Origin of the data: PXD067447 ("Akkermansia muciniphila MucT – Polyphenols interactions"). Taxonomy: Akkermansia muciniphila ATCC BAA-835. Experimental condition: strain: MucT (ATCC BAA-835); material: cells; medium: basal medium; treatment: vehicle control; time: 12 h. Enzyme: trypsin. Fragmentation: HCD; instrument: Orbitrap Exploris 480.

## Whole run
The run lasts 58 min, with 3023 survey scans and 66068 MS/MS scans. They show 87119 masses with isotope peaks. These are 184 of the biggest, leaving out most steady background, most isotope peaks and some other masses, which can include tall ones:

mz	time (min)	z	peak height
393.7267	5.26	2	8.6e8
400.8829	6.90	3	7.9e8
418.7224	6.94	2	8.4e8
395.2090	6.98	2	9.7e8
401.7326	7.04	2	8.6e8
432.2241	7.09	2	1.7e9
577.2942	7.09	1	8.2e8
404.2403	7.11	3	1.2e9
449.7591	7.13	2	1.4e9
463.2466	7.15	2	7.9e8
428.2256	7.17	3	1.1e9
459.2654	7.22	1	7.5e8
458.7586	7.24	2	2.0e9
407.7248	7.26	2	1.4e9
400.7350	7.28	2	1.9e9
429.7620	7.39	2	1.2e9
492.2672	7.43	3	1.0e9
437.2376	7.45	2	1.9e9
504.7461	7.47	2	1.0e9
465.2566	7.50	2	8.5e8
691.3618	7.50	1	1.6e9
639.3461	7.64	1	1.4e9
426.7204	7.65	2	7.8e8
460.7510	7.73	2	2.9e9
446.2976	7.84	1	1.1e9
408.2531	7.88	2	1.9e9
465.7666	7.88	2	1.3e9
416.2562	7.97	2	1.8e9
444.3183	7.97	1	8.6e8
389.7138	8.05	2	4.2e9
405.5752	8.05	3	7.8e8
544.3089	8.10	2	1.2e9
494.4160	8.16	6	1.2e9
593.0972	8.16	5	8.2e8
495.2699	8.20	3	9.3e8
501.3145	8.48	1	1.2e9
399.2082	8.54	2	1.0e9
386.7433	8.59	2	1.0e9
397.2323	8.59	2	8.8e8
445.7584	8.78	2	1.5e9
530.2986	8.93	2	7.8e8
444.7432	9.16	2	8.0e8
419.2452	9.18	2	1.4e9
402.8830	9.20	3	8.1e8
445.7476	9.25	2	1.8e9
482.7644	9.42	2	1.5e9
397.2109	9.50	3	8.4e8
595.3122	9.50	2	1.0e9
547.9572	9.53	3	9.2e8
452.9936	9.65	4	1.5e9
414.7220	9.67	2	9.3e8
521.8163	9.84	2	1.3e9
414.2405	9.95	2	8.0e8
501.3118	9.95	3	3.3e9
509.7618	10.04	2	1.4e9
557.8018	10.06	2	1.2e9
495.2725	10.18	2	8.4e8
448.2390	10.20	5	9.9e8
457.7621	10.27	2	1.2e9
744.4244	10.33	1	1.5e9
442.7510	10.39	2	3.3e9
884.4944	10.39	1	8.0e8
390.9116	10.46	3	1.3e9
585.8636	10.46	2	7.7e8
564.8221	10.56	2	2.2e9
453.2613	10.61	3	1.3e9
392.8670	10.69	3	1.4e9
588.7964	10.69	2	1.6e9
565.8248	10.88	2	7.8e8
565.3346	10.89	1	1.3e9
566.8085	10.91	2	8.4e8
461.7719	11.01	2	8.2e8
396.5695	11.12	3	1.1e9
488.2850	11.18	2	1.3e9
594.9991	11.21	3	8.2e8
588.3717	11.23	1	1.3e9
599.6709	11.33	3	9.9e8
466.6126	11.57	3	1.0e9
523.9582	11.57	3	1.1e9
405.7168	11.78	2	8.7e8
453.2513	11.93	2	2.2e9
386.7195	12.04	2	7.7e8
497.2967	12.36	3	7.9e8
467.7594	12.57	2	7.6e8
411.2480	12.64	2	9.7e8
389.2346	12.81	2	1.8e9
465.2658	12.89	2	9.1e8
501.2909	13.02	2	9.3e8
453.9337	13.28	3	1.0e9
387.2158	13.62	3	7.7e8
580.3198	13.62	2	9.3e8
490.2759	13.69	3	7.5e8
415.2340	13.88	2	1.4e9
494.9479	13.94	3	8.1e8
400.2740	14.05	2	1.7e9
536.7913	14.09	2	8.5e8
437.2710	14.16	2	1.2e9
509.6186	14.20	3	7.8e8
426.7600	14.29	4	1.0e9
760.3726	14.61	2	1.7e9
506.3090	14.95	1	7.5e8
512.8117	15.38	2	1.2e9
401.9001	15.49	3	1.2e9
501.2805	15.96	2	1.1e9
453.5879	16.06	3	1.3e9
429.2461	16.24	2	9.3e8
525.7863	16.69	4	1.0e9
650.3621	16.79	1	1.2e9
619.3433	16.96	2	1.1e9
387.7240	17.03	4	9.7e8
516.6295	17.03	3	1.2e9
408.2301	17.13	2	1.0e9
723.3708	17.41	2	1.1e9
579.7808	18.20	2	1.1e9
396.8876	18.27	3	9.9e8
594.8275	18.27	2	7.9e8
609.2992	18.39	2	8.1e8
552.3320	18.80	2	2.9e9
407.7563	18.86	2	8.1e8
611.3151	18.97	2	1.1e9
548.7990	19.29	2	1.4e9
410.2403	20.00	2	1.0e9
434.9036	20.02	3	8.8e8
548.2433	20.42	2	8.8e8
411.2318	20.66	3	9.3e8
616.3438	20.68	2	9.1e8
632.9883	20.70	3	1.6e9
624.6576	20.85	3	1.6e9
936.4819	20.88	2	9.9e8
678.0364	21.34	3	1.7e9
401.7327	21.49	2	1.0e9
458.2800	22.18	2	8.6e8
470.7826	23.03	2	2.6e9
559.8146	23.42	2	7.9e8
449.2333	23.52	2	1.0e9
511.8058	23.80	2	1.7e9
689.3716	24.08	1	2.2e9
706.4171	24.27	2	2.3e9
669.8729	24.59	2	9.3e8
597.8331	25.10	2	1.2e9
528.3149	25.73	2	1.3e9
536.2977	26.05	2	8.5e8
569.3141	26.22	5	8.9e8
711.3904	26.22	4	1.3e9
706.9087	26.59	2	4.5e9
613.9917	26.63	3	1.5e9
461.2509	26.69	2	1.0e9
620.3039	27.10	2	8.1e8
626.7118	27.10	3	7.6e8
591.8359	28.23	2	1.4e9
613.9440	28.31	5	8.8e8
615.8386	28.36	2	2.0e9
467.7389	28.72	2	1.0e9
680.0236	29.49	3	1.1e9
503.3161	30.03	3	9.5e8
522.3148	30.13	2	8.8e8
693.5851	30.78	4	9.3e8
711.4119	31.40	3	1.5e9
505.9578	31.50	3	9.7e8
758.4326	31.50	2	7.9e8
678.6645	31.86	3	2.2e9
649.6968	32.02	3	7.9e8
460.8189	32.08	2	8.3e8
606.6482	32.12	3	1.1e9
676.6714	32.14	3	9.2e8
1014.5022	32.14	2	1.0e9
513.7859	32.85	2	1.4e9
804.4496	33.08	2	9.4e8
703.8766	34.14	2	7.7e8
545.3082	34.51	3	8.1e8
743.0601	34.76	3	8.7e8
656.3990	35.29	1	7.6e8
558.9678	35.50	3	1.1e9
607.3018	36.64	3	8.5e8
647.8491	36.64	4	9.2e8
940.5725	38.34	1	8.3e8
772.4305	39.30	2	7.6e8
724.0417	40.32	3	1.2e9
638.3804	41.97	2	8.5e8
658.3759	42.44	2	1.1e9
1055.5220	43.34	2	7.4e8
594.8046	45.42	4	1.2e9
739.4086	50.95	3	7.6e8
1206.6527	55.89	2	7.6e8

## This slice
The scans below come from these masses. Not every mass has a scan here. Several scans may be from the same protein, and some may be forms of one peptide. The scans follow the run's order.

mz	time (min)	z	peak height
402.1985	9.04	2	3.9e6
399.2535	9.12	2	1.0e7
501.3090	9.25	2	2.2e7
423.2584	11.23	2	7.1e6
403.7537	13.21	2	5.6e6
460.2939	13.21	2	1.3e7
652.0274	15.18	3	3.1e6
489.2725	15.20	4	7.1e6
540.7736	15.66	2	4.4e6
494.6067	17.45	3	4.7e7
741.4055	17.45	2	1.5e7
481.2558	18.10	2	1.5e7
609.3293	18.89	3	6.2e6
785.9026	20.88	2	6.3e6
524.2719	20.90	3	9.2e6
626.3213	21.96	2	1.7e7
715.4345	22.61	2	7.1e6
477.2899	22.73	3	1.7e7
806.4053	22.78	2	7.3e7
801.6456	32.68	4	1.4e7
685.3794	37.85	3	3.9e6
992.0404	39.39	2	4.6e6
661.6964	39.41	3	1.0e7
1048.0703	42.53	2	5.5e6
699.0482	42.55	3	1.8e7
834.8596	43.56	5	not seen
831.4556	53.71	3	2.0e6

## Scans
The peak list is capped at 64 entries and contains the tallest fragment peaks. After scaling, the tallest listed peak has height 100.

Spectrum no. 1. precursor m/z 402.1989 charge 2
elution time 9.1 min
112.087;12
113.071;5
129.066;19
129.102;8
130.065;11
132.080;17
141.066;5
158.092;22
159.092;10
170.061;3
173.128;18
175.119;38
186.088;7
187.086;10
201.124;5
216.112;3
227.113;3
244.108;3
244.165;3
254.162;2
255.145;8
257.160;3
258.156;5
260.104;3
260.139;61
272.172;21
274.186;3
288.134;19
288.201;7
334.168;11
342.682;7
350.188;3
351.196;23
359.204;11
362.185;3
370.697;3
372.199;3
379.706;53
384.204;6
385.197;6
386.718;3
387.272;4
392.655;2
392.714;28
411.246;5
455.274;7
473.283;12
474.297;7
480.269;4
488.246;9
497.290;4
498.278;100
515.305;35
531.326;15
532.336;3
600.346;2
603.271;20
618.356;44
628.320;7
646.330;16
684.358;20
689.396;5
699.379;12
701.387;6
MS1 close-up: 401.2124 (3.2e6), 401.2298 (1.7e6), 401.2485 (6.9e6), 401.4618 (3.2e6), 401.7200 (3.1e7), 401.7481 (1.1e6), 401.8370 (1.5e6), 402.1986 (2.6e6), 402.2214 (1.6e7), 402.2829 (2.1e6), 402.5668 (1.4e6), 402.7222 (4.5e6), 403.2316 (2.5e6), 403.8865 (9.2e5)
Match: SLDEPSR, 70%; or SLDESPR, 20%
Two adjacent residues could be the other way round.
Source protein: Cell divisionFtsK/SpoIIIE (Amuc_2076, B2UPB4), if the peptide is right
Fragment ions for the first candidate: y1 at 175.119; y3 at 359.204; y4 at 488.246; y5 at 603.271; b2 at 201.124; y1-NH3 at 158.092; a2 at 173.128; imm. R-NH3 at 112.087

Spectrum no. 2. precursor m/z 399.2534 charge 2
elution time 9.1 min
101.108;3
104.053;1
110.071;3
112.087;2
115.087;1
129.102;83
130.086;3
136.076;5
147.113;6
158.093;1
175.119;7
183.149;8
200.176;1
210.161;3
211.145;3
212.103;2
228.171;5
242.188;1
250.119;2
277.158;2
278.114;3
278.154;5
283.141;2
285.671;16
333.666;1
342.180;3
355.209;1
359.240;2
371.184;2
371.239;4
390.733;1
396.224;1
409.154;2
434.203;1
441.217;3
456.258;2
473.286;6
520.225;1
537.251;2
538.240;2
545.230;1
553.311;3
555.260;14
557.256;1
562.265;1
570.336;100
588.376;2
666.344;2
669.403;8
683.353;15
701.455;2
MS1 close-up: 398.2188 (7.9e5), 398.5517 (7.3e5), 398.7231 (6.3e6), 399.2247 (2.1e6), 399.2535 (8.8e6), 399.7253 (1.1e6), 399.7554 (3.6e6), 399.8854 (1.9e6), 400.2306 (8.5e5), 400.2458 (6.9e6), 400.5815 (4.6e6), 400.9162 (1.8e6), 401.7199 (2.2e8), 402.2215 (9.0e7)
Match: KVPNALR, 99%
Source protein: Cell divisionFtsK/SpoIIIE (Amuc_2076, B2UPB4)
Fragment ions: y1 at 175.119; y3 at 359.240; y4 at 473.286; y5 at 570.336; y5^2+ at 285.671; y6 at 669.403; b2 at 228.171; y1-NH3 at 158.093; y4-NH3 at 456.258; y5-NH3 at 553.311; y5-NH3^2+ at 277.158; b2-H2O at 210.161; b2-NH3 at 211.145; a1 at 101.108; a2 at 200.176; internal PN at 212.103; internal PNA at 283.141; internal PNAL at 396.224; imm. R-NH3 at 112.087

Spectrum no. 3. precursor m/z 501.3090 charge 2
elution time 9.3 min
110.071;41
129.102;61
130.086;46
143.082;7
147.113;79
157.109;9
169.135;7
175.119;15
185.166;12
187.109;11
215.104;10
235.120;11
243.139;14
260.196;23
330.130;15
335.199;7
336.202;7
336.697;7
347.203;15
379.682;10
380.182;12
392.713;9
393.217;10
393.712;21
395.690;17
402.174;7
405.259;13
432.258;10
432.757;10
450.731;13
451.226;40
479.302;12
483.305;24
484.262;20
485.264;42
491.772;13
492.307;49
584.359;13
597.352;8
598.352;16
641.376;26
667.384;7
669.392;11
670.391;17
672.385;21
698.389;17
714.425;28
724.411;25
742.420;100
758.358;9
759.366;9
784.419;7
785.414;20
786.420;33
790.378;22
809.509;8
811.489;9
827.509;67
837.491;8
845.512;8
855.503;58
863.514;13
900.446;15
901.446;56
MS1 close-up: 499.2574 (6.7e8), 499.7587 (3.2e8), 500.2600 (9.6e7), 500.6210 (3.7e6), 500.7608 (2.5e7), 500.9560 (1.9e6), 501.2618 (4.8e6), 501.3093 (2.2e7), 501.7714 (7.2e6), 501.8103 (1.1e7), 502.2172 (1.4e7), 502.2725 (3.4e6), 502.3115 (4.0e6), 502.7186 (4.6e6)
Match: RQVVTGTIK, 99%
Source protein: Cell divisionFtsK/SpoIIIE (Amuc_2076, B2UPB4)
Fragment ions: y1 at 147.113; y2 at 260.196; y8 at 845.512; b4 at 483.305; b5 at 584.359; b6 at 641.376; b7 at 742.420; b8 at 855.503; y1-H2O at 129.102; y1-NH3 at 130.086; y8-H2O at 827.509; b7-H2O at 724.411; b8-H2O at 837.491; a7 at 714.425; precursor-H2O^2+ at 492.307

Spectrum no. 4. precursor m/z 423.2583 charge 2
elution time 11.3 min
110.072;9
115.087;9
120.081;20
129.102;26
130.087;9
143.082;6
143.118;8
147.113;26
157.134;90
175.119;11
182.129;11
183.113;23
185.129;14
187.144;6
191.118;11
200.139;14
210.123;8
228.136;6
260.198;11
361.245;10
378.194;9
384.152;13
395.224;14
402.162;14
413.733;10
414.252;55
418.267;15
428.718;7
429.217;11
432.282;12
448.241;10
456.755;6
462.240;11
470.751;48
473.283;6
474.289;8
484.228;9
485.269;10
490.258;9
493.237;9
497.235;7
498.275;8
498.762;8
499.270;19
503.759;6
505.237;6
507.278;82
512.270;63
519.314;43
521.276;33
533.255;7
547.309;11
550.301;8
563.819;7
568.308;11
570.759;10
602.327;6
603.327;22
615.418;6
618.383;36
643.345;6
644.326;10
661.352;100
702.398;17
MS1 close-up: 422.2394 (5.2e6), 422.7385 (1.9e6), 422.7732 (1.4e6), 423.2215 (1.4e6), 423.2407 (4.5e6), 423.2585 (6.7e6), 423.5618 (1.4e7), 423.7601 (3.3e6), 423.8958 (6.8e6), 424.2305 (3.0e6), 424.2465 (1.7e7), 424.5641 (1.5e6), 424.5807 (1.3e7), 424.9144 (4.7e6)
Relative to scan 3, this peptide measures about 156.10 Da lighter. Shared peaks include that scan's y1 and y2. Shifted by that mass: scan 3's b6 to 485.269 (b5 here).
Match: QVVTGTIK, 99%
Source protein: Cell divisionFtsK/SpoIIIE (Amuc_2076, B2UPB4)
Fragment ions: y1 at 147.113; y2 at 260.198; y3 at 361.245; y4 at 418.267; y5 at 519.314; y6 at 618.383; b2 at 228.136; b5 at 485.269; y1-H2O at 129.102; y1-NH3 at 130.087; b2-H2O at 210.123; b6-H2O at 568.308; a2 at 200.139; precursor-H2O^2+ at 414.252

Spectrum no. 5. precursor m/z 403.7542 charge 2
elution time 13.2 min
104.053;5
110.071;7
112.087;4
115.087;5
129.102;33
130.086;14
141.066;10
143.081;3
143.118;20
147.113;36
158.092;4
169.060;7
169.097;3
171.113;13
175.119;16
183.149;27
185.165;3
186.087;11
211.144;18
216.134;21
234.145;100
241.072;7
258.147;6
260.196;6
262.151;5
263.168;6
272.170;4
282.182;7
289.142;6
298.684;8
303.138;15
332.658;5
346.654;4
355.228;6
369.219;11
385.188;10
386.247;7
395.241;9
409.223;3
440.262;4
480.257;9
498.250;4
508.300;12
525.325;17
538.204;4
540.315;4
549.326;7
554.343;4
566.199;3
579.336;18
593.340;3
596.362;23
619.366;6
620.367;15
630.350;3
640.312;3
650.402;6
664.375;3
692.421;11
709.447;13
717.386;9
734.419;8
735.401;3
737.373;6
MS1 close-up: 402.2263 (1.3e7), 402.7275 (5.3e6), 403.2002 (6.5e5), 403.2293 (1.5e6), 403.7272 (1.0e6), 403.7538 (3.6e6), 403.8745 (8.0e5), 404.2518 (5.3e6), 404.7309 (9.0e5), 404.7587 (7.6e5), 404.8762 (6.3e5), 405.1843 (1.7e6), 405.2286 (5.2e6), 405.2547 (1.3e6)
Match: PLAPRPR, 95%
Source protein: Cell divisionFtsK/SpoIIIE (Amuc_2076, B2UPB4)
Fragment ions: y1 at 175.119; y2 at 272.170; y4 at 525.325; y4^2+ at 263.168; y5 at 596.362; y5^2+ at 298.684; y6 at 709.447; y6^2+ at 355.228; b2 at 211.144; b3 at 282.182; y1-NH3 at 158.092; y4-NH3 at 508.300; y5-NH3 at 579.336; y6-NH3 at 692.421; a2 at 183.149; precursor-NH3^2+ at 395.241; imm. R-NH3 at 112.087

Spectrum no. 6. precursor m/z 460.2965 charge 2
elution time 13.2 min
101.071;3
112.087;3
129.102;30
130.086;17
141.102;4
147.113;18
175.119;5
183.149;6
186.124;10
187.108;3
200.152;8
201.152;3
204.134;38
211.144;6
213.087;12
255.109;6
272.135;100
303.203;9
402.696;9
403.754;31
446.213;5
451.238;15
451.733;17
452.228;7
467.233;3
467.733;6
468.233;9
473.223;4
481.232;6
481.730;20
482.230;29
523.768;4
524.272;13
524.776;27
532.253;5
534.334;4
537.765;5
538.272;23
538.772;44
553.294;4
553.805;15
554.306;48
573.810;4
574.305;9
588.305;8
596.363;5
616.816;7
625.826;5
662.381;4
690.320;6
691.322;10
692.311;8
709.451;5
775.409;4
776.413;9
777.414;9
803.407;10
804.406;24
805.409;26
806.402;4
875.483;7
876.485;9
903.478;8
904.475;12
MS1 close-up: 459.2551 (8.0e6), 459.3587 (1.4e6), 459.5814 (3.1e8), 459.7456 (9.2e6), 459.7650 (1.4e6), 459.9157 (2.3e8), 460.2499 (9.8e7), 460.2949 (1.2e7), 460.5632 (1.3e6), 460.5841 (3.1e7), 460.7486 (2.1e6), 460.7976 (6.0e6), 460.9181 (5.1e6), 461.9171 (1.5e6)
Relative to scan 5, the neutral mass is about 113.08 Da heavier. The two peak together, so the shorter may have broken off the longer in the ion source. The peaks in common include that scan's y1, y5 and y6.
Match: LPLAPRPR, 90%
Source protein: Cell divisionFtsK/SpoIIIE (Amuc_2076, B2UPB4)
Fragment ions: y1 at 175.119; y5 at 596.363; y6 at 709.451; y7^2+ at 403.754; b2 at 211.144; a2 at 183.149; imm. R-NH3 at 112.087

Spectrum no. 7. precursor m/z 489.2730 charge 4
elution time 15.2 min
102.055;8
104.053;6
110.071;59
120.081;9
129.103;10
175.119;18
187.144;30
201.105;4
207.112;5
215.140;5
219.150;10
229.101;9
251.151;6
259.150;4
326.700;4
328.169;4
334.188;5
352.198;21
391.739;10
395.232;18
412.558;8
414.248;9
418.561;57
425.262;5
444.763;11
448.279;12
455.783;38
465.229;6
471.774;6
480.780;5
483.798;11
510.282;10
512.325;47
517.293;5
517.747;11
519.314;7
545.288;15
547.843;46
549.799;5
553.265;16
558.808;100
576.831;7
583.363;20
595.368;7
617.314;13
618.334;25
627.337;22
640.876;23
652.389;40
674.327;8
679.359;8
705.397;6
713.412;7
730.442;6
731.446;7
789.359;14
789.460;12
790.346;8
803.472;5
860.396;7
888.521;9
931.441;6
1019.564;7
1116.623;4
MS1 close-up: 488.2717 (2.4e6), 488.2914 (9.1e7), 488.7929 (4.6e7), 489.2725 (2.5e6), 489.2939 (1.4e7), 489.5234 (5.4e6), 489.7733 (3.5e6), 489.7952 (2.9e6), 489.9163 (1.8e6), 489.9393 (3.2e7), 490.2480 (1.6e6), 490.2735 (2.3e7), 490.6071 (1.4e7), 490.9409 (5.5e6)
Match: VRASMEDAALSAPRPVRK, 90%
Source protein: Cell divisionFtsK/SpoIIIE (Amuc_2076, B2UPB4)
Fragment ions: y5^3+ at 219.150; y8^2+ at 455.783; y9^2+ at 512.325; y10^2+ at 547.843; y11^2+ at 583.363; y12^2+ at 640.876; y13^2+ at 705.397; b4 at 414.248; b5 at 545.288; b6 at 674.327; b7 at 789.359; b8 at 860.396; b9 at 931.441; y1-H2O at 129.103; b2-NH3^2+ at 120.081; a5 at 517.293; imm. E at 102.055; imm. M at 104.053
Further peaks fit a co-eluting peptide: TLHPMVHGGLLHR [z=3] - y1 at 175.119; b2 at 215.140; b3 at 352.198; y3 at 425.262; y5 at 595.368; y6 at 652.389; b6 at 679.359; y8 at 888.521; y9 at 1019.564

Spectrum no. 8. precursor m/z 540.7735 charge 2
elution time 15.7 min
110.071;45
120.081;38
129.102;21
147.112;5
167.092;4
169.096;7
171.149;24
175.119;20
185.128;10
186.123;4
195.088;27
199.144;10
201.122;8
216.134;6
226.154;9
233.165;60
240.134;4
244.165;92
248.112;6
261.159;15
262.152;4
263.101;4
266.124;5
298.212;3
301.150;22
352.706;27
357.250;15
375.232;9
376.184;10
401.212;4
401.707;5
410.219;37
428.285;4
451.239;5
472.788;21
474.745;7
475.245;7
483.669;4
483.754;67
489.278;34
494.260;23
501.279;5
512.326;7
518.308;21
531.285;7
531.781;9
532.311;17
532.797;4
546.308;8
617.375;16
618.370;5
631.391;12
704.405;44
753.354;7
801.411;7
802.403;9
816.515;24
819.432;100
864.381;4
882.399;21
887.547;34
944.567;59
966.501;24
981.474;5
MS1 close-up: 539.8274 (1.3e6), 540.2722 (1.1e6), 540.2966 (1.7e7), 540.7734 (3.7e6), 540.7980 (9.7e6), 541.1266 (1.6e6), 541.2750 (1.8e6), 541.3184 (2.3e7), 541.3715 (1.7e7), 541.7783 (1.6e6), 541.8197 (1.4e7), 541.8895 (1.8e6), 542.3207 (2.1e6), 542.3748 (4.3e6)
Match: VVEMQPYSK, 90%
Source protein: Cell divisionFtsK/SpoIIIE (Amuc_2076, B2UPB4)
Fragment ions: y1 at 147.112; y4 at 494.260; y6 at 753.354; y7 at 882.399; y8 at 981.474; b2 at 199.144; y1-H2O at 129.102; y2-H2O at 216.134; y7-H2O at 864.381; a2 at 171.149
Further peaks fit a co-eluting peptide: LFDSKNLSR [z=2] - y1 at 175.119; b2 at 261.159; y2 at 262.152; y3 at 375.232; b3 at 376.184; y4 at 489.278; y5 at 617.375; y6 at 704.405; y7 at 819.432; y8 at 966.501

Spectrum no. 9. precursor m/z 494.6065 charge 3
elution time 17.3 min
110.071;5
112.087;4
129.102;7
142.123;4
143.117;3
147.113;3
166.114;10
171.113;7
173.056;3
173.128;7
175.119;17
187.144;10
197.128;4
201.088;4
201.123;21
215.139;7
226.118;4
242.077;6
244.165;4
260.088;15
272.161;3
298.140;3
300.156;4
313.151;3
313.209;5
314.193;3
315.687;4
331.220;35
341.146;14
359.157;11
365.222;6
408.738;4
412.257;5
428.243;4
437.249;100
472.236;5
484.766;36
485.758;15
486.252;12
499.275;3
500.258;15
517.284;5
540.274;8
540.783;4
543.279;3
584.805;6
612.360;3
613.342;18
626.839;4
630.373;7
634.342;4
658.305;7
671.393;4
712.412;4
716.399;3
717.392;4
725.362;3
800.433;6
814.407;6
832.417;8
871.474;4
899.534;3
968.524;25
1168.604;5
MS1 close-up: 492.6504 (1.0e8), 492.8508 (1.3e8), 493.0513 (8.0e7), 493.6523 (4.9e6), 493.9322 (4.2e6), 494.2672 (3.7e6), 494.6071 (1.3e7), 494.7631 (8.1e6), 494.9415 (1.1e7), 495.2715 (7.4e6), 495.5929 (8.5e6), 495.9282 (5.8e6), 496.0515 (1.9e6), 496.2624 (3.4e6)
Match: ITVAEPAEMKPAPK, 99%
Source protein: Cell divisionFtsK/SpoIIIE (Amuc_2076, B2UPB4)
Fragment ions: y1 at 147.113; y2 at 244.165; y4 at 412.257; y6 at 671.393; y7 at 800.433; y8 at 871.474; y9 at 968.524; y9^2+ at 484.766; y11 at 1168.604; y11^2+ at 584.805; y12^2+ at 634.342; b2 at 215.139; y1-H2O at 129.102; b2-H2O at 197.128; a2 at 187.144; internal TVA at 272.161; internal AEP at 298.140; internal VAE at 300.156

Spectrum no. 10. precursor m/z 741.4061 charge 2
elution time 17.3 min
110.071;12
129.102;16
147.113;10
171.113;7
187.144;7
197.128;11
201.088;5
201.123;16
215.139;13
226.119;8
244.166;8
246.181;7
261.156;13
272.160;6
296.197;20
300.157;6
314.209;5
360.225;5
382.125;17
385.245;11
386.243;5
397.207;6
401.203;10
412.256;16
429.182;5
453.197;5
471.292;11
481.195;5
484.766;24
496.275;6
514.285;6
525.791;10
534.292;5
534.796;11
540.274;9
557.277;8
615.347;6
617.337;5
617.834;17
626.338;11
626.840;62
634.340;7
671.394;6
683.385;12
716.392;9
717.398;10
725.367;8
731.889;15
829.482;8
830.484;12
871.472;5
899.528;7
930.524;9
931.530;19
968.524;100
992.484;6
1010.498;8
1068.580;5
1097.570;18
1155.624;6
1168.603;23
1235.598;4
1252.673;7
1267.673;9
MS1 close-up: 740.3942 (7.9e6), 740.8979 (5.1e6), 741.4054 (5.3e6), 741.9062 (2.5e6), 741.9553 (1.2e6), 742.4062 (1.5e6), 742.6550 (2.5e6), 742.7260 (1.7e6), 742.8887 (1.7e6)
Same neutral mass as scan 9, at another charge and at about the same time. The peaks in common include that scan's y2, y4, y6, y8, y9, y9^2+, y11 and y12^2+.
Match: ITVAEPAEMKPAPK, 99%
Source protein: Cell divisionFtsK/SpoIIIE (Amuc_2076, B2UPB4)
Fragment ions: y1 at 147.113; y2 at 244.166; y4 at 412.256; y6 at 671.394; y8 at 871.472; y9 at 968.524; y9^2+ at 484.766; y10 at 1097.570; y11 at 1168.603; y12 at 1267.673; y12^2+ at 634.340; b2 at 215.139; b3 at 314.209; b4 at 385.245; b5 at 514.285; y1-H2O at 129.102; b2-H2O at 197.128; b3-H2O at 296.197; b5-H2O at 496.275; a2 at 187.144; internal VA at 171.113; internal AE at 201.088; internal TV at 201.123; internal TVA at 272.160; internal VAE at 300.157; internal VAEP at 397.207; internal TVAE at 401.203; internal PAEM at 429.182; internal PAEMK at 557.277

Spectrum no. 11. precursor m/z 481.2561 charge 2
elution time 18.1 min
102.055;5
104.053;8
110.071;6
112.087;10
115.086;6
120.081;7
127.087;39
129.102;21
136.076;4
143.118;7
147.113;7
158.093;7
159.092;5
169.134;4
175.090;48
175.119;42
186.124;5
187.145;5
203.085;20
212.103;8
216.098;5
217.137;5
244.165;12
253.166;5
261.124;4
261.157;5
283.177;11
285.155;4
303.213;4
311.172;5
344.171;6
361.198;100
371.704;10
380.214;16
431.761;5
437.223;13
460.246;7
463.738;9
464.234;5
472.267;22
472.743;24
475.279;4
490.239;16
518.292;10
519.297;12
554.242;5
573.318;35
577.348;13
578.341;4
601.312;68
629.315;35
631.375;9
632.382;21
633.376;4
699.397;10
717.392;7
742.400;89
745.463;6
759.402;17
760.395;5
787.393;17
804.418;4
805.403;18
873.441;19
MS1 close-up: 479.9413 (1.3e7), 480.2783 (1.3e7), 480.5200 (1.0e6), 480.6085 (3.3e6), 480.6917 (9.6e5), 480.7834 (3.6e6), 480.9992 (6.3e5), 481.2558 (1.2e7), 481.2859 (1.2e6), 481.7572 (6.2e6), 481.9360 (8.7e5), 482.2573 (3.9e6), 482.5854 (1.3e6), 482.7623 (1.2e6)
Match: AMLREWR, 90%
Source protein: Cell divisionFtsK/SpoIIIE (Amuc_2076, B2UPB4)
Fragment ions: y1 at 175.119; y2 at 361.198; y3 at 490.239; y5^2+ at 380.214; b2 at 203.085; b4 at 472.267; b5 at 601.312; b6 at 787.393; y1-NH3 at 158.093; y2-NH3 at 344.171; y4-NH3 at 629.315; y5-NH3 at 742.400; y5-NH3^2+ at 371.704; y6-NH3 at 873.441; y6-NH3^2+ at 437.223; a2 at 175.090; a5 at 573.318; a6 at 759.402; precursor-NH3^2+ at 472.743; imm. E at 102.055; imm. M at 104.053; imm. R-NH3 at 112.087; imm. W at 159.092

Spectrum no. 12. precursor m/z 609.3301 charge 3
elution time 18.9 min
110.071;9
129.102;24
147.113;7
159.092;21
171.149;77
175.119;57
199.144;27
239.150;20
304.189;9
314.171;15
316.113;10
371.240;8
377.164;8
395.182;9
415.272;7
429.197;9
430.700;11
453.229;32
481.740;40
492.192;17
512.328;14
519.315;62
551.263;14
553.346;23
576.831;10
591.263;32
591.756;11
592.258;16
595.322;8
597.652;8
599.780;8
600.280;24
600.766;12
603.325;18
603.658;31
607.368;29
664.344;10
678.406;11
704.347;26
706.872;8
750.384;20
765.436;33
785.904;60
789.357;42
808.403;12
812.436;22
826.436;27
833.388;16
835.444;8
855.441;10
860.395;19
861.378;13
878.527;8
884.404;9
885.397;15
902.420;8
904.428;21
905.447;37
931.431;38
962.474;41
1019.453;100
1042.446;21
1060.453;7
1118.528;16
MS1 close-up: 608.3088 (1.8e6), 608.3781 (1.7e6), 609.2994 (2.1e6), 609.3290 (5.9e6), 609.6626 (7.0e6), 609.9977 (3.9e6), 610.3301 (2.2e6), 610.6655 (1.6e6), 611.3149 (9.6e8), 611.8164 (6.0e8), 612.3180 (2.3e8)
Relative to scan 7, the neutral mass is about 128.09 Da lighter. Recurring here: that scan's b7, b8 and b9. Moved by the same mass, divided by the ion's charge: that scan's y11^2+ to 519.315 (y10^2+ here), y12^2+ to 576.831 (y11^2+ here).
Match: VRASMEDAALSAPRPVR, 99%
Source protein: Cell divisionFtsK/SpoIIIE (Amuc_2076, B2UPB4)
Fragment ions: y1 at 175.119; y3 at 371.240; y10^2+ at 519.315; y11^2+ at 576.831; y13^2+ at 706.872; y14^2+ at 750.384; y15^2+ at 785.904; b7 at 789.357; b7^2+ at 395.182; b8 at 860.395; b8^2+ at 430.700; b9 at 931.431; b16^2+ at 826.436; y5-NH3 at 607.368; y5-NH3^2+ at 304.189; y6-NH3 at 678.406; y7-NH3 at 765.436; y8-NH3 at 878.527; y16-NH3^2+ at 855.441; b2-NH3 at 239.150; precursor-H2O^3+ at 603.325; precursor-NH3^3+ at 603.658; internal EDA at 316.113
Further peaks fit a co-eluting peptide: VVDAEIVDDDK [z=2] - y1 at 147.113; b2 at 199.144; b3 at 314.171; y3 at 377.164; y4 at 492.192; y5 at 591.263; y6 at 704.347; y7 at 833.388; y8 at 904.428; y9 at 1019.453; y10 at 1118.528

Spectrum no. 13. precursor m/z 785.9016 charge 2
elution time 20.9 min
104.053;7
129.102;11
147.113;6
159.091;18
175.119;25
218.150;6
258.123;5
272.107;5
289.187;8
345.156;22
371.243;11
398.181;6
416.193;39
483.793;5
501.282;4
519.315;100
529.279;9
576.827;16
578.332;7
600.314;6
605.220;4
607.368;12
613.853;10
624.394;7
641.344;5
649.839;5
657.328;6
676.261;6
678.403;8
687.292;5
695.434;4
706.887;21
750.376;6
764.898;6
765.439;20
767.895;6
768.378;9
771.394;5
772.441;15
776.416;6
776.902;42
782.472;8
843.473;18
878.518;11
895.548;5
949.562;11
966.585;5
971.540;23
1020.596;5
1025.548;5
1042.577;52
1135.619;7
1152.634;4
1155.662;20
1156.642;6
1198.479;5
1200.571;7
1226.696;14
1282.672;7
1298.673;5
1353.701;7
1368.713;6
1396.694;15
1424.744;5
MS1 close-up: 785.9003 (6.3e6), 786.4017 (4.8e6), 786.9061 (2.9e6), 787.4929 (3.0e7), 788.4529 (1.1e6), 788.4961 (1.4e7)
Compared with scan 12, this peptide measures about 255.18 Da lighter. Shared peaks include that scan's y1, y3, y10^2+, y11^2+ and y14^2+. Moved by the same mass: that scan's b8 to 605.220 (b6 here), b9 to 676.261 (b7 here).
Match: ASMEDAALSAPRPVR, 99%
Source protein: Cell divisionFtsK/SpoIIIE (Amuc_2076, B2UPB4)
Fragment ions: y1 at 175.119; y3 at 371.243; y5 at 624.394; y6 at 695.434; y7 at 782.472; y8 at 895.548; y9 at 966.585; y9^2+ at 483.793; y10^2+ at 519.315; y11 at 1152.634; y11^2+ at 576.827; y12^2+ at 641.344; y14^2+ at 750.376; b6 at 605.220; b7 at 676.261; b12 at 1200.571; b14 at 1396.694; y5-NH3 at 607.368; y6-NH3 at 678.403; y7-NH3 at 765.439; y8-NH3 at 878.518; y9-NH3 at 949.562; y10-NH3 at 1020.596; y11-NH3 at 1135.619; b3-H2O at 272.107; precursor-H2O^2+ at 776.902; imm. M at 104.053

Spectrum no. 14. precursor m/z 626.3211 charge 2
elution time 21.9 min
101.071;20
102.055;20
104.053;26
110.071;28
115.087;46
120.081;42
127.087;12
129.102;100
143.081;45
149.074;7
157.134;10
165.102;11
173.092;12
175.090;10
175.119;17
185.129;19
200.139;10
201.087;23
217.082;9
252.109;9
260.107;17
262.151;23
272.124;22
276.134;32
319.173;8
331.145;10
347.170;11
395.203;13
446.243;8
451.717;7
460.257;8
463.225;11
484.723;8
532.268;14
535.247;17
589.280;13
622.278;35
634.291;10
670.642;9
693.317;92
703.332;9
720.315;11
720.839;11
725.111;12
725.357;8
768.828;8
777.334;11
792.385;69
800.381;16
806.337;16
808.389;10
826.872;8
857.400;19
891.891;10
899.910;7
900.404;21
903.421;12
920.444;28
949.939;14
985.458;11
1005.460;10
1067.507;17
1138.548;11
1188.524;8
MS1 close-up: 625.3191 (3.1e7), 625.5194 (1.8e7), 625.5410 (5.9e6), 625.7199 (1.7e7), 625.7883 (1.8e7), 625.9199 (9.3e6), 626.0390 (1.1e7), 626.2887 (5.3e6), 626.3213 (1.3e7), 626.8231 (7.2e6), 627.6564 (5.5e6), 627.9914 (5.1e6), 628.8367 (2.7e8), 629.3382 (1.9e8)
Match: IAFQVASGTDSR, 99%
Source protein: Cell divisionFtsK/SpoIIIE (Amuc_2076, B2UPB4)
Fragment ions: y1 at 175.119; y2 at 262.151; y5 at 535.247; y6 at 622.278; y7 at 693.317; y8 at 792.385; y9 at 920.444; y10 at 1067.507; y11 at 1138.548; b2 at 185.129; b4 at 460.257; y9-NH3 at 903.421; y9-H2O^2+ at 451.717; a2 at 157.134; internal AFQ at 347.170; internal AFQV at 446.243; imm. Q at 101.071; imm. F at 120.081
Further peaks fit a co-eluting peptide: AAEAMQVFVNHNSDQGPNGHGYR [z=4] - b2 at 143.081; b3 at 272.124; y3 at 395.203; y5 at 589.280; y6 at 703.332; y7 at 800.381; y8 at 857.400; y9 at 985.458

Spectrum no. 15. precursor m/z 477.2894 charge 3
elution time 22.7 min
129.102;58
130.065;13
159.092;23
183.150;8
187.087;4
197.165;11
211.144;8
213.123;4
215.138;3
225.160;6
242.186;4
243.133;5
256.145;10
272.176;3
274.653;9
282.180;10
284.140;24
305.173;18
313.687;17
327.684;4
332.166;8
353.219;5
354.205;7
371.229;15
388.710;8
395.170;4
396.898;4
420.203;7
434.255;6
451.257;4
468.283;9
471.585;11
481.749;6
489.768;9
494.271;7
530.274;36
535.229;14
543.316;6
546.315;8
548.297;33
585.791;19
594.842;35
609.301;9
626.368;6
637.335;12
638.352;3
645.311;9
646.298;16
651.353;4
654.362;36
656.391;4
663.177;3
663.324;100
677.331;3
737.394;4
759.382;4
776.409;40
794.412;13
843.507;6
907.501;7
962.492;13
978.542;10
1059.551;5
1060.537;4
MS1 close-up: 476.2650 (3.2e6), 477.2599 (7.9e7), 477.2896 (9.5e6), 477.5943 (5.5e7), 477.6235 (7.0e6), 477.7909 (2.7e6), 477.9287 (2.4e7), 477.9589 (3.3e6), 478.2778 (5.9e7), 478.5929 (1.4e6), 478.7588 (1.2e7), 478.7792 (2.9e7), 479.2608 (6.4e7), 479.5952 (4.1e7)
Match: KIPLALGKDVYGR, 99%
Source protein: Cell divisionFtsK/SpoIIIE (Amuc_2076, B2UPB4)
Fragment ions: y4 at 494.271; y5 at 609.301; y6 at 737.394; y7 at 794.412; y8 at 907.501; y9 at 978.542; y9^2+ at 489.768; y10^2+ at 546.315; y11^2+ at 594.842; y11^3+ at 396.898; b2 at 242.186; y7-H2O at 776.409; y7-H2O^2+ at 388.710; b2-NH3 at 225.160
Further peaks fit a co-eluting peptide: KLEPWIDNMRK [z=3] - b3 at 371.229; y3 at 434.255; b4 at 468.283; y4 at 548.297; b5 at 654.362; y5 at 663.324; y7 at 962.492

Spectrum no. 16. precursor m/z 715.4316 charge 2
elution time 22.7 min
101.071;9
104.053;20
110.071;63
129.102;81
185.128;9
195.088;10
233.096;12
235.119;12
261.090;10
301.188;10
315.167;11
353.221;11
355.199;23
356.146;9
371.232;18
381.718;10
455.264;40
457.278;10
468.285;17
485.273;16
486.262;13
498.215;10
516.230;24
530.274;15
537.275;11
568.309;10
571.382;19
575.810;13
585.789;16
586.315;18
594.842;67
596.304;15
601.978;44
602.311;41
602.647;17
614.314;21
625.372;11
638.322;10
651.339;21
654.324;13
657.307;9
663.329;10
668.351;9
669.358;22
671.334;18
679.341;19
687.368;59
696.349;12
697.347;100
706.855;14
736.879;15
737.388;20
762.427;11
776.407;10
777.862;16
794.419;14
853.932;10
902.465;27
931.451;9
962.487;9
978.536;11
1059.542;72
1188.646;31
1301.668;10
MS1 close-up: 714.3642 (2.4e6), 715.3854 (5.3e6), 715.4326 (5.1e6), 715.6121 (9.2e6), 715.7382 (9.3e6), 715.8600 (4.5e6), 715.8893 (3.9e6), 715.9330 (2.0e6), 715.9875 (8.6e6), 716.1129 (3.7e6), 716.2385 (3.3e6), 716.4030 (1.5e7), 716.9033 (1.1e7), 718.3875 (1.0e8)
Same neutral mass as scan 15, at another charge and at about the same time. Recurring here: that scan's y6, y7, y9 and y11^2+.
Match: KIPLALGKDVYGR, 90%
Source protein: Cell divisionFtsK/SpoIIIE (Amuc_2076, B2UPB4)
Fragment ions: y6 at 737.388; y7 at 794.419; y9 at 978.536; y11^2+ at 594.842; y7-H2O at 776.407
Further peaks fit a co-eluting peptide: KLEPWIDNMRK [z=2] - b3 at 371.232; b4 at 468.285; y5 at 663.329; y7 at 962.487; y8 at 1059.542; y10 at 1301.668

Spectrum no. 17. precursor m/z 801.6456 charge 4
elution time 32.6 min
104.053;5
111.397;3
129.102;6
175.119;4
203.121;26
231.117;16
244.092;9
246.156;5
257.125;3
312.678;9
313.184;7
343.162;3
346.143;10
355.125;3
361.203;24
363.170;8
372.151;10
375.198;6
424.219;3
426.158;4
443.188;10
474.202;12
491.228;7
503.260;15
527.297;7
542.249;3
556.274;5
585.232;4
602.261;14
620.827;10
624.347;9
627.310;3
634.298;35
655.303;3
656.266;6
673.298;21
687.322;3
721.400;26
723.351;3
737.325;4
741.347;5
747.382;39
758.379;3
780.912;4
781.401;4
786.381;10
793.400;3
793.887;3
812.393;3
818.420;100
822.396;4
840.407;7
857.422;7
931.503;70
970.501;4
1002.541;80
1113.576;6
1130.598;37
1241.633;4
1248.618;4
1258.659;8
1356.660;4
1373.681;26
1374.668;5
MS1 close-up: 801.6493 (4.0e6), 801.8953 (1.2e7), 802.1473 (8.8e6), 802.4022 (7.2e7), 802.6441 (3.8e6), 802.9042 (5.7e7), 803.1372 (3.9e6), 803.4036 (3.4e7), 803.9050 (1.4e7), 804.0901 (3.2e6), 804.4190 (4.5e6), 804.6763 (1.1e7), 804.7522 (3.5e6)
Match: TGDDLESLYHEAAAVAPSKPEDSVPPPSAPR, 60%
Source protein: Cell divisionFtsK/SpoIIIE (Amuc_2076, B2UPB4), if the peptide is right
Fragment ions: y1 at 175.119; y5 at 527.297; y6 at 624.347; y6^2+ at 312.678; y7 at 721.400; y7^2+ at 361.203; y12 at 1248.618; y15^2+ at 780.912; b14^2+ at 737.325; b16^2+ at 822.396; y10-NH3^2+ at 503.260
Further peaks fit a co-eluting peptide: MVDQQAIALMQEAR [z=2] - b2 at 231.117; y2 at 246.156; b3 at 346.143; y3 at 375.198; b4 at 474.202; b5 at 602.261; y5 at 634.298; b6 at 673.298; y6 at 747.382; b7 at 786.381; y7 at 818.420; b8 at 857.422; y8 at 931.503; b9 at 970.501; y9 at 1002.541; y10 at 1130.598; y11 at 1258.659; y12 at 1373.681

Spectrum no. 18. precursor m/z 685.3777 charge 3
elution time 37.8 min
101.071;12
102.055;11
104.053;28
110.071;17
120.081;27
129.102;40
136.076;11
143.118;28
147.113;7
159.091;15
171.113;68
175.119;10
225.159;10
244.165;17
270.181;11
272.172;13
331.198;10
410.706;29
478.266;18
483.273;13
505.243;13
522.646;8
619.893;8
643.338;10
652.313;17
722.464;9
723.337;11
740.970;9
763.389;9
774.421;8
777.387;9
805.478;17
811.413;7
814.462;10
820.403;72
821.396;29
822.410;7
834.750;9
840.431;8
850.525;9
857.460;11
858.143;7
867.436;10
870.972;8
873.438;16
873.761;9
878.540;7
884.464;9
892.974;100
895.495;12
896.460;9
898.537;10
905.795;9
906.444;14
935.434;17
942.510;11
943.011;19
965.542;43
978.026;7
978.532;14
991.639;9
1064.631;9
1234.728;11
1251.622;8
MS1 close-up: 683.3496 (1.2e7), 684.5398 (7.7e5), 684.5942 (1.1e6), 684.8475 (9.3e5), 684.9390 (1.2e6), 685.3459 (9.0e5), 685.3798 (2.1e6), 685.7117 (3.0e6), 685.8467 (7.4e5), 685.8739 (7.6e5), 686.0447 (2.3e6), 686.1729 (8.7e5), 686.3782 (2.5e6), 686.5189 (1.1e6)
Match: VAVPLRELLQDPAFC(pam)SPK, 90%
Source protein: Cell divisionFtsK/SpoIIIE (Amuc_2076, B2UPB4)
Fragment ions: y1 at 147.113; y2 at 244.165; y3 at 331.198; y4 at 505.243; y5 at 652.313; y7 at 820.403; y7^2+ at 410.706; y8 at 935.434; y15^2+ at 892.974; y16^2+ at 942.510; y17^2+ at 978.026; b2 at 171.113; b3 at 270.181; b8 at 878.540; b9 at 991.639; b11 at 1234.728; y1-H2O at 129.102; y15-NH3^2+ at 884.464; a2 at 143.118; imm. Q at 101.071; imm. E at 102.055; imm. F at 120.081; y16^2+ 13C at 943.011; y17^2+ 13C at 978.532

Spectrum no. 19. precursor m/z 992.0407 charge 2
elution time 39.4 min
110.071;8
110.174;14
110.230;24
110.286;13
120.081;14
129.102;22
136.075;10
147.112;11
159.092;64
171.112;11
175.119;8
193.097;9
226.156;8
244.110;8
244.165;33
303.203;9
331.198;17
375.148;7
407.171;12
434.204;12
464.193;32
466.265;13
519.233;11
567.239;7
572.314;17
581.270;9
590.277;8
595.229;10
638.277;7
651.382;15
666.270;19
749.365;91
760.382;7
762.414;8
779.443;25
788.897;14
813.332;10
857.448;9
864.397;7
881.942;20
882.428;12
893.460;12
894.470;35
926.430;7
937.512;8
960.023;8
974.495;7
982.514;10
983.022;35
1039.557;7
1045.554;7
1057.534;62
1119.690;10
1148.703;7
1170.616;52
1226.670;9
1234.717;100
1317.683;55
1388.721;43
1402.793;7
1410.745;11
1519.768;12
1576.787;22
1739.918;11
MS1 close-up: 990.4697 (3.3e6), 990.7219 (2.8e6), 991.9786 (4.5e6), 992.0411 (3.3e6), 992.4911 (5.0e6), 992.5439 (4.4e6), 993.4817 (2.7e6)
Against scan 18, this peptide measures about 71.04 Da lighter. Recurring here: scan 18's b2, b11, y1, y2 and y3. Shifted by that mass, divided by the ion's charge: that scan's y4 to 434.204, y5 to 581.270, y7 to 749.365, y8 to 864.397, y15^2+ to 857.448.
Match: VAVPLRELLQDPAFCSPK, 99%
Source protein: Cell divisionFtsK/SpoIIIE (Amuc_2076, B2UPB4)
Fragment ions: y1 at 147.112; y2 at 244.165; y3 at 331.198; y4 at 434.204; y5 at 581.270; y7 at 749.365; y8 at 864.397; y15^2+ at 857.448; b2 at 171.112; b10 at 1119.690; b11 at 1234.717; b13 at 1402.793; b16 at 1739.918; y1-H2O at 129.102; y2-H2O at 226.156; precursor-H2O^2+ at 983.022; imm. F at 120.081
Further peaks fit a co-eluting peptide: GYWGMAFLYDQGKYGVK [z=2] - y3 at 303.203; b3 at 407.171; b4 at 464.193; y4 at 466.265; b5 at 595.229; y6 at 651.382; b6 at 666.270; y7 at 779.443; b7 at 813.332; y8 at 894.470; y9 at 1057.534; y10 at 1170.616; y11 at 1317.683; y12 at 1388.721; y14 at 1576.787

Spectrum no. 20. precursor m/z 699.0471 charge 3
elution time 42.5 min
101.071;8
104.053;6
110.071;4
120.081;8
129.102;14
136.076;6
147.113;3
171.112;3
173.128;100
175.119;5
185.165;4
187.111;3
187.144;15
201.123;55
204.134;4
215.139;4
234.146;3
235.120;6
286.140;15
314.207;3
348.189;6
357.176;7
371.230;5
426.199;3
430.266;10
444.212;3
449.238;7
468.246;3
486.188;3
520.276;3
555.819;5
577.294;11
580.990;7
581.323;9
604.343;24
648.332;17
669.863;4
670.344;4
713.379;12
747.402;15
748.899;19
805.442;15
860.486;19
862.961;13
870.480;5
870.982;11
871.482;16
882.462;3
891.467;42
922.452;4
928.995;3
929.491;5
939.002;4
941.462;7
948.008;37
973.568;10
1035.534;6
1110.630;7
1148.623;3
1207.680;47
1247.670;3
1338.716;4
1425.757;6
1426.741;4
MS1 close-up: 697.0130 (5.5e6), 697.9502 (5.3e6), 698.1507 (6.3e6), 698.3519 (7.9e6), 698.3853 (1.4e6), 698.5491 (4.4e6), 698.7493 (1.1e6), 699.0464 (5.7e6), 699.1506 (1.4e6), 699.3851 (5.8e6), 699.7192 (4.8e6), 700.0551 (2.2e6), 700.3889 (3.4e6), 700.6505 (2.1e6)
Match: TVIGDLASMPHLLVAGATGSGK, 99%
Source protein: Cell divisionFtsK/SpoIIIE (Amuc_2076, B2UPB4)
Fragment ions: y1 at 147.113; y2 at 204.134; y4 at 348.189; y5 at 449.238; y6 at 520.276; y7 at 577.294; y8 at 648.332; y9 at 747.402; y10 at 860.486; y11 at 973.568; y12 at 1110.630; y12^2+ at 555.819; y13 at 1207.680; y13^2+ at 604.343; y14 at 1338.716; y14^2+ at 669.863; y15 at 1425.757; y15^2+ at 713.379; y16^2+ at 748.899; y17^2+ at 805.442; y18^2+ at 862.961; y19^2+ at 891.467; y20^2+ at 948.008; b2 at 201.123; b3 at 314.207; b4 at 371.230; y1-H2O at 129.102; y2-NH3 at 187.111; y19-H2O^2+ at 882.462; y20-H2O^2+ at 939.002; b5-H2O at 468.246; b6-H2O at 581.323; a2 at 173.128; internal IG at 171.112; internal PH at 235.120; internal IGD at 286.140; internal GDLA at 357.176; imm. M at 104.053; imm. H at 110.071

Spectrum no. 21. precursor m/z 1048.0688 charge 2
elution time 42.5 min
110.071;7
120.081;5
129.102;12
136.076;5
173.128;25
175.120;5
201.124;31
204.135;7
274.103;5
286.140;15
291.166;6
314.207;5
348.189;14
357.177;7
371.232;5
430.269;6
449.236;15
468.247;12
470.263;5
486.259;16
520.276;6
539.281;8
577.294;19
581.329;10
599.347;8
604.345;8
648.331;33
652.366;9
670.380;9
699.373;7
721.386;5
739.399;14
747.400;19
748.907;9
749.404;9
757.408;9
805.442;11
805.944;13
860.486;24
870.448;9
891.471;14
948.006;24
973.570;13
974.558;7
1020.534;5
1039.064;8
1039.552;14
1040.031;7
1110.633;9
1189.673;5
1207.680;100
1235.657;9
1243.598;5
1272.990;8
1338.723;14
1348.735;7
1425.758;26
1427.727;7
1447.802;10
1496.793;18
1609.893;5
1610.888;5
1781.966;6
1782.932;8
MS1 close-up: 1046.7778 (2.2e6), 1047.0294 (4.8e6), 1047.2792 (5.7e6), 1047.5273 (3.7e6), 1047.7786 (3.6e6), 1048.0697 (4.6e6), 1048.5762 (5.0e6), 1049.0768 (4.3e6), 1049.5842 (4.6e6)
The same neutral mass as scan 20, in a different charge state and at about the same time. Shared peaks include that scan's y13, y13^2+, y14, y15, y16^2+, y17^2+, y19^2+ and y20^2+.
Match: TVIGDLASMPHLLVAGATGSGK, 99%
Source protein: Cell divisionFtsK/SpoIIIE (Amuc_2076, B2UPB4)
Fragment ions: y2 at 204.135; y3 at 291.166; y4 at 348.189; y5 at 449.236; y6 at 520.276; y7 at 577.294; y8 at 648.331; y9 at 747.400; y10 at 860.486; y11 at 973.570; y12 at 1110.633; y13 at 1207.680; y13^2+ at 604.345; y14 at 1338.723; y15 at 1425.758; y16 at 1496.793; y16^2+ at 748.907; y17 at 1609.893; y17^2+ at 805.442; y19^2+ at 891.471; y20^2+ at 948.006; b2 at 201.124; b3 at 314.207; b4 at 371.232; b5 at 486.259; b6 at 599.347; b7 at 670.380; b8 at 757.408; b12 at 1235.657; b13 at 1348.735; b14 at 1447.802; y1-H2O at 129.102; y13-H2O at 1189.673; b5-H2O at 468.247; b6-H2O at 581.329; b7-H2O at 652.366; b8-H2O at 739.399; b9-H2O at 870.448; a2 at 173.128; precursor-H2O^2+ at 1039.064; precursor-NH3^2+ at 1039.552; internal IGD at 286.140; internal GDLA at 357.177; imm. H at 110.071; y16^2+ 13C at 749.404; y17^2+ 13C at 805.944; y17 13C at 1610.888

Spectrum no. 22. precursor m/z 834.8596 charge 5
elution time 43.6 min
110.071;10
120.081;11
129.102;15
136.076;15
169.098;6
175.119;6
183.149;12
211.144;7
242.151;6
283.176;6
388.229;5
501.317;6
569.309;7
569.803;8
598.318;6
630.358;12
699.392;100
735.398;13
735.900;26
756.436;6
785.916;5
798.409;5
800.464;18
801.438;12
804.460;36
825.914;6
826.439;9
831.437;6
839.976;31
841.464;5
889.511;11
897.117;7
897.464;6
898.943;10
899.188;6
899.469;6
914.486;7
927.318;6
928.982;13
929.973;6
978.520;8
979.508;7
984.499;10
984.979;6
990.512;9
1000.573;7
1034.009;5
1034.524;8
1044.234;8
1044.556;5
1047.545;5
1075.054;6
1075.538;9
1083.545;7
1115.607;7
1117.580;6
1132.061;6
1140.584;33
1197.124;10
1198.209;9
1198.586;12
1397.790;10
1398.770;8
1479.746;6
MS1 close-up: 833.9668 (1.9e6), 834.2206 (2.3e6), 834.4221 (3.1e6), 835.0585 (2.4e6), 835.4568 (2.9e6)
Match: VNTFDQYAKDIALATKAESVNIVAPIPGKDTVGIEIVNR, 90%
Source protein: Cell divisionFtsK/SpoIIIE (Amuc_2076, B2UPB4)
Fragment ions: y1 at 175.119; y3 at 388.229; y4 at 501.317; y5 at 630.358; y7 at 800.464; y9 at 1000.573; y10 at 1115.607; y13 at 1397.790; y13^2+ at 699.392; y15^2+ at 804.460; y16^2+ at 839.976; y17^2+ at 889.511; b13 at 1479.746; b18^2+ at 990.512; b19^2+ at 1034.009; b20^2+ at 1083.545; b21^2+ at 1140.584; b22^2+ at 1197.124; b22^3+ at 798.409; b23^3+ at 831.437; b20-NH3^2+ at 1075.054; b21-NH3^2+ at 1132.061; internal AP at 169.098; internal PI-CO at 183.149; internal PI at 211.144; internal PGK at 283.176; internal PGKDTV at 598.318; imm. F at 120.081; imm. Y at 136.076

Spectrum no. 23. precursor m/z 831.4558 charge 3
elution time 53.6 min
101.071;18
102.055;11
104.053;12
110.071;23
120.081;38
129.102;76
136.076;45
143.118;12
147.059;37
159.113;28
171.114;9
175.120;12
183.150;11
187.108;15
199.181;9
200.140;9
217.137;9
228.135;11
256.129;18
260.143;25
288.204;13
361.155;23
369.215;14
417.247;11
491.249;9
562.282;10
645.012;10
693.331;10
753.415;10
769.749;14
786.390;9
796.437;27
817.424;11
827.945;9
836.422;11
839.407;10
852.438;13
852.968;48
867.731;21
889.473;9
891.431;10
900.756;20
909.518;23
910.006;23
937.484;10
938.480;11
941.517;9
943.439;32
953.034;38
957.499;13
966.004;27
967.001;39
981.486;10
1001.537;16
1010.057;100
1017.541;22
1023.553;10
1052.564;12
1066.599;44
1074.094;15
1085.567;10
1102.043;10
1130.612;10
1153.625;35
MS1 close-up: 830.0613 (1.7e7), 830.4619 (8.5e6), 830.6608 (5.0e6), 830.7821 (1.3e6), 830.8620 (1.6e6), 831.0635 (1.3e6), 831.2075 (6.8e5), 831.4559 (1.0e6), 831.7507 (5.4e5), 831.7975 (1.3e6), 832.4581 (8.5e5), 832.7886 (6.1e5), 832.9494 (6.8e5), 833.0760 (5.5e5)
Match: SVC(pam)INSIISSMLLKFRPDELR, 90%
Source protein: Cell divisionFtsK/SpoIIIE (Amuc_2076, B2UPB4)
Fragment ions: y1 at 175.120; y2 at 288.204; y3 at 417.247; y13^2+ at 796.437; y15^2+ at 909.518; y16^2+ at 953.034; y17^2+ at 1010.057; y18^2+ at 1066.599; y19^2+ at 1153.625; b2 at 187.108; b3 at 361.155; y17-NH3^2+ at 1001.537; a2 at 159.113; imm. E at 102.055; imm. M at 104.053; imm. F at 120.081

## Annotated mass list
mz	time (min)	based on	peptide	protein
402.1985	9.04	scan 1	SLDEPSR (uncertain)	Cell divisionFtsK/SpoIIIE (B2UPB4), if the peptide is right
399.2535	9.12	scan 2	KVPNALR	Cell divisionFtsK/SpoIIIE (B2UPB4)
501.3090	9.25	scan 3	RQVVTGTIK	Cell divisionFtsK/SpoIIIE (B2UPB4)
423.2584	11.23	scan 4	QVVTGTIK	Cell divisionFtsK/SpoIIIE (B2UPB4)
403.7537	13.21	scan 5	PLAPRPR	Cell divisionFtsK/SpoIIIE (B2UPB4)
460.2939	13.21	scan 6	LPLAPRPR	Cell divisionFtsK/SpoIIIE (B2UPB4)
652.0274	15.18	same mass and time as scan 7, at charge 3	VRASMEDAALSAPRPVRK	Cell divisionFtsK/SpoIIIE (B2UPB4)
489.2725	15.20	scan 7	VRASMEDAALSAPRPVRK	Cell divisionFtsK/SpoIIIE (B2UPB4)
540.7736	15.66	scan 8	VVEMQPYSK	Cell divisionFtsK/SpoIIIE (B2UPB4)
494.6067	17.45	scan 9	ITVAEPAEMKPAPK	Cell divisionFtsK/SpoIIIE (B2UPB4)
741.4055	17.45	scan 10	ITVAEPAEMKPAPK	Cell divisionFtsK/SpoIIIE (B2UPB4)
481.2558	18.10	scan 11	AMLREWR	Cell divisionFtsK/SpoIIIE (B2UPB4)
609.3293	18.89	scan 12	VRASMEDAALSAPRPVR	Cell divisionFtsK/SpoIIIE (B2UPB4)
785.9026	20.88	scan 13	ASMEDAALSAPRPVR	Cell divisionFtsK/SpoIIIE (B2UPB4)
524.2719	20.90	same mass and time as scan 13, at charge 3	ASMEDAALSAPRPVR	Cell divisionFtsK/SpoIIIE (B2UPB4)
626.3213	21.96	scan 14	IAFQVASGTDSR	Cell divisionFtsK/SpoIIIE (B2UPB4)
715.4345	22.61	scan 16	KIPLALGKDVYGR	Cell divisionFtsK/SpoIIIE (B2UPB4)
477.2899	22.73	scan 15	KIPLALGKDVYGR	Cell divisionFtsK/SpoIIIE (B2UPB4)
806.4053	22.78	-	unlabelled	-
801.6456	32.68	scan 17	TGDDLESLYHEAAAVAPSKPEDSVPPPSAPR (uncertain)	Cell divisionFtsK/SpoIIIE (B2UPB4), if the peptide is right
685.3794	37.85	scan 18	VAVPLRELLQDPAFC(pam)SPK	Cell divisionFtsK/SpoIIIE (B2UPB4)
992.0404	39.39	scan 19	VAVPLRELLQDPAFCSPK	Cell divisionFtsK/SpoIIIE (B2UPB4)
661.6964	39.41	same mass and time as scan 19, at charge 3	VAVPLRELLQDPAFCSPK	Cell divisionFtsK/SpoIIIE (B2UPB4)
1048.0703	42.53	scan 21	TVIGDLASMPHLLVAGATGSGK	Cell divisionFtsK/SpoIIIE (B2UPB4)
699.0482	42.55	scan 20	TVIGDLASMPHLLVAGATGSGK	Cell divisionFtsK/SpoIIIE (B2UPB4)
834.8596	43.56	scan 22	VNTFDQYAKDIALATKAESVNIVAPIPGKDTVGIEIVNR	Cell divisionFtsK/SpoIIIE (B2UPB4)
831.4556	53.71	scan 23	SVC(pam)INSIISSMLLKFRPDELR	Cell divisionFtsK/SpoIIIE (B2UPB4)

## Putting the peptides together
- Scans 2, 3, 4, 5, 6, 7, 8, 9, 10, 11, 12, 13, 14, 15, 16, 18, 19, 20, 21, 22 and 23: 17 peptides of Cell divisionFtsK/SpoIIIE (Amuc_2076, B2UPB4). These scans cover residues 171-177, 202-219, 265-286, 371-409, 412-429, 431-486, 494-502, 516-522, 652-660 and 667-678 of its 818 residues. Scans 1 and 17 may belong here too.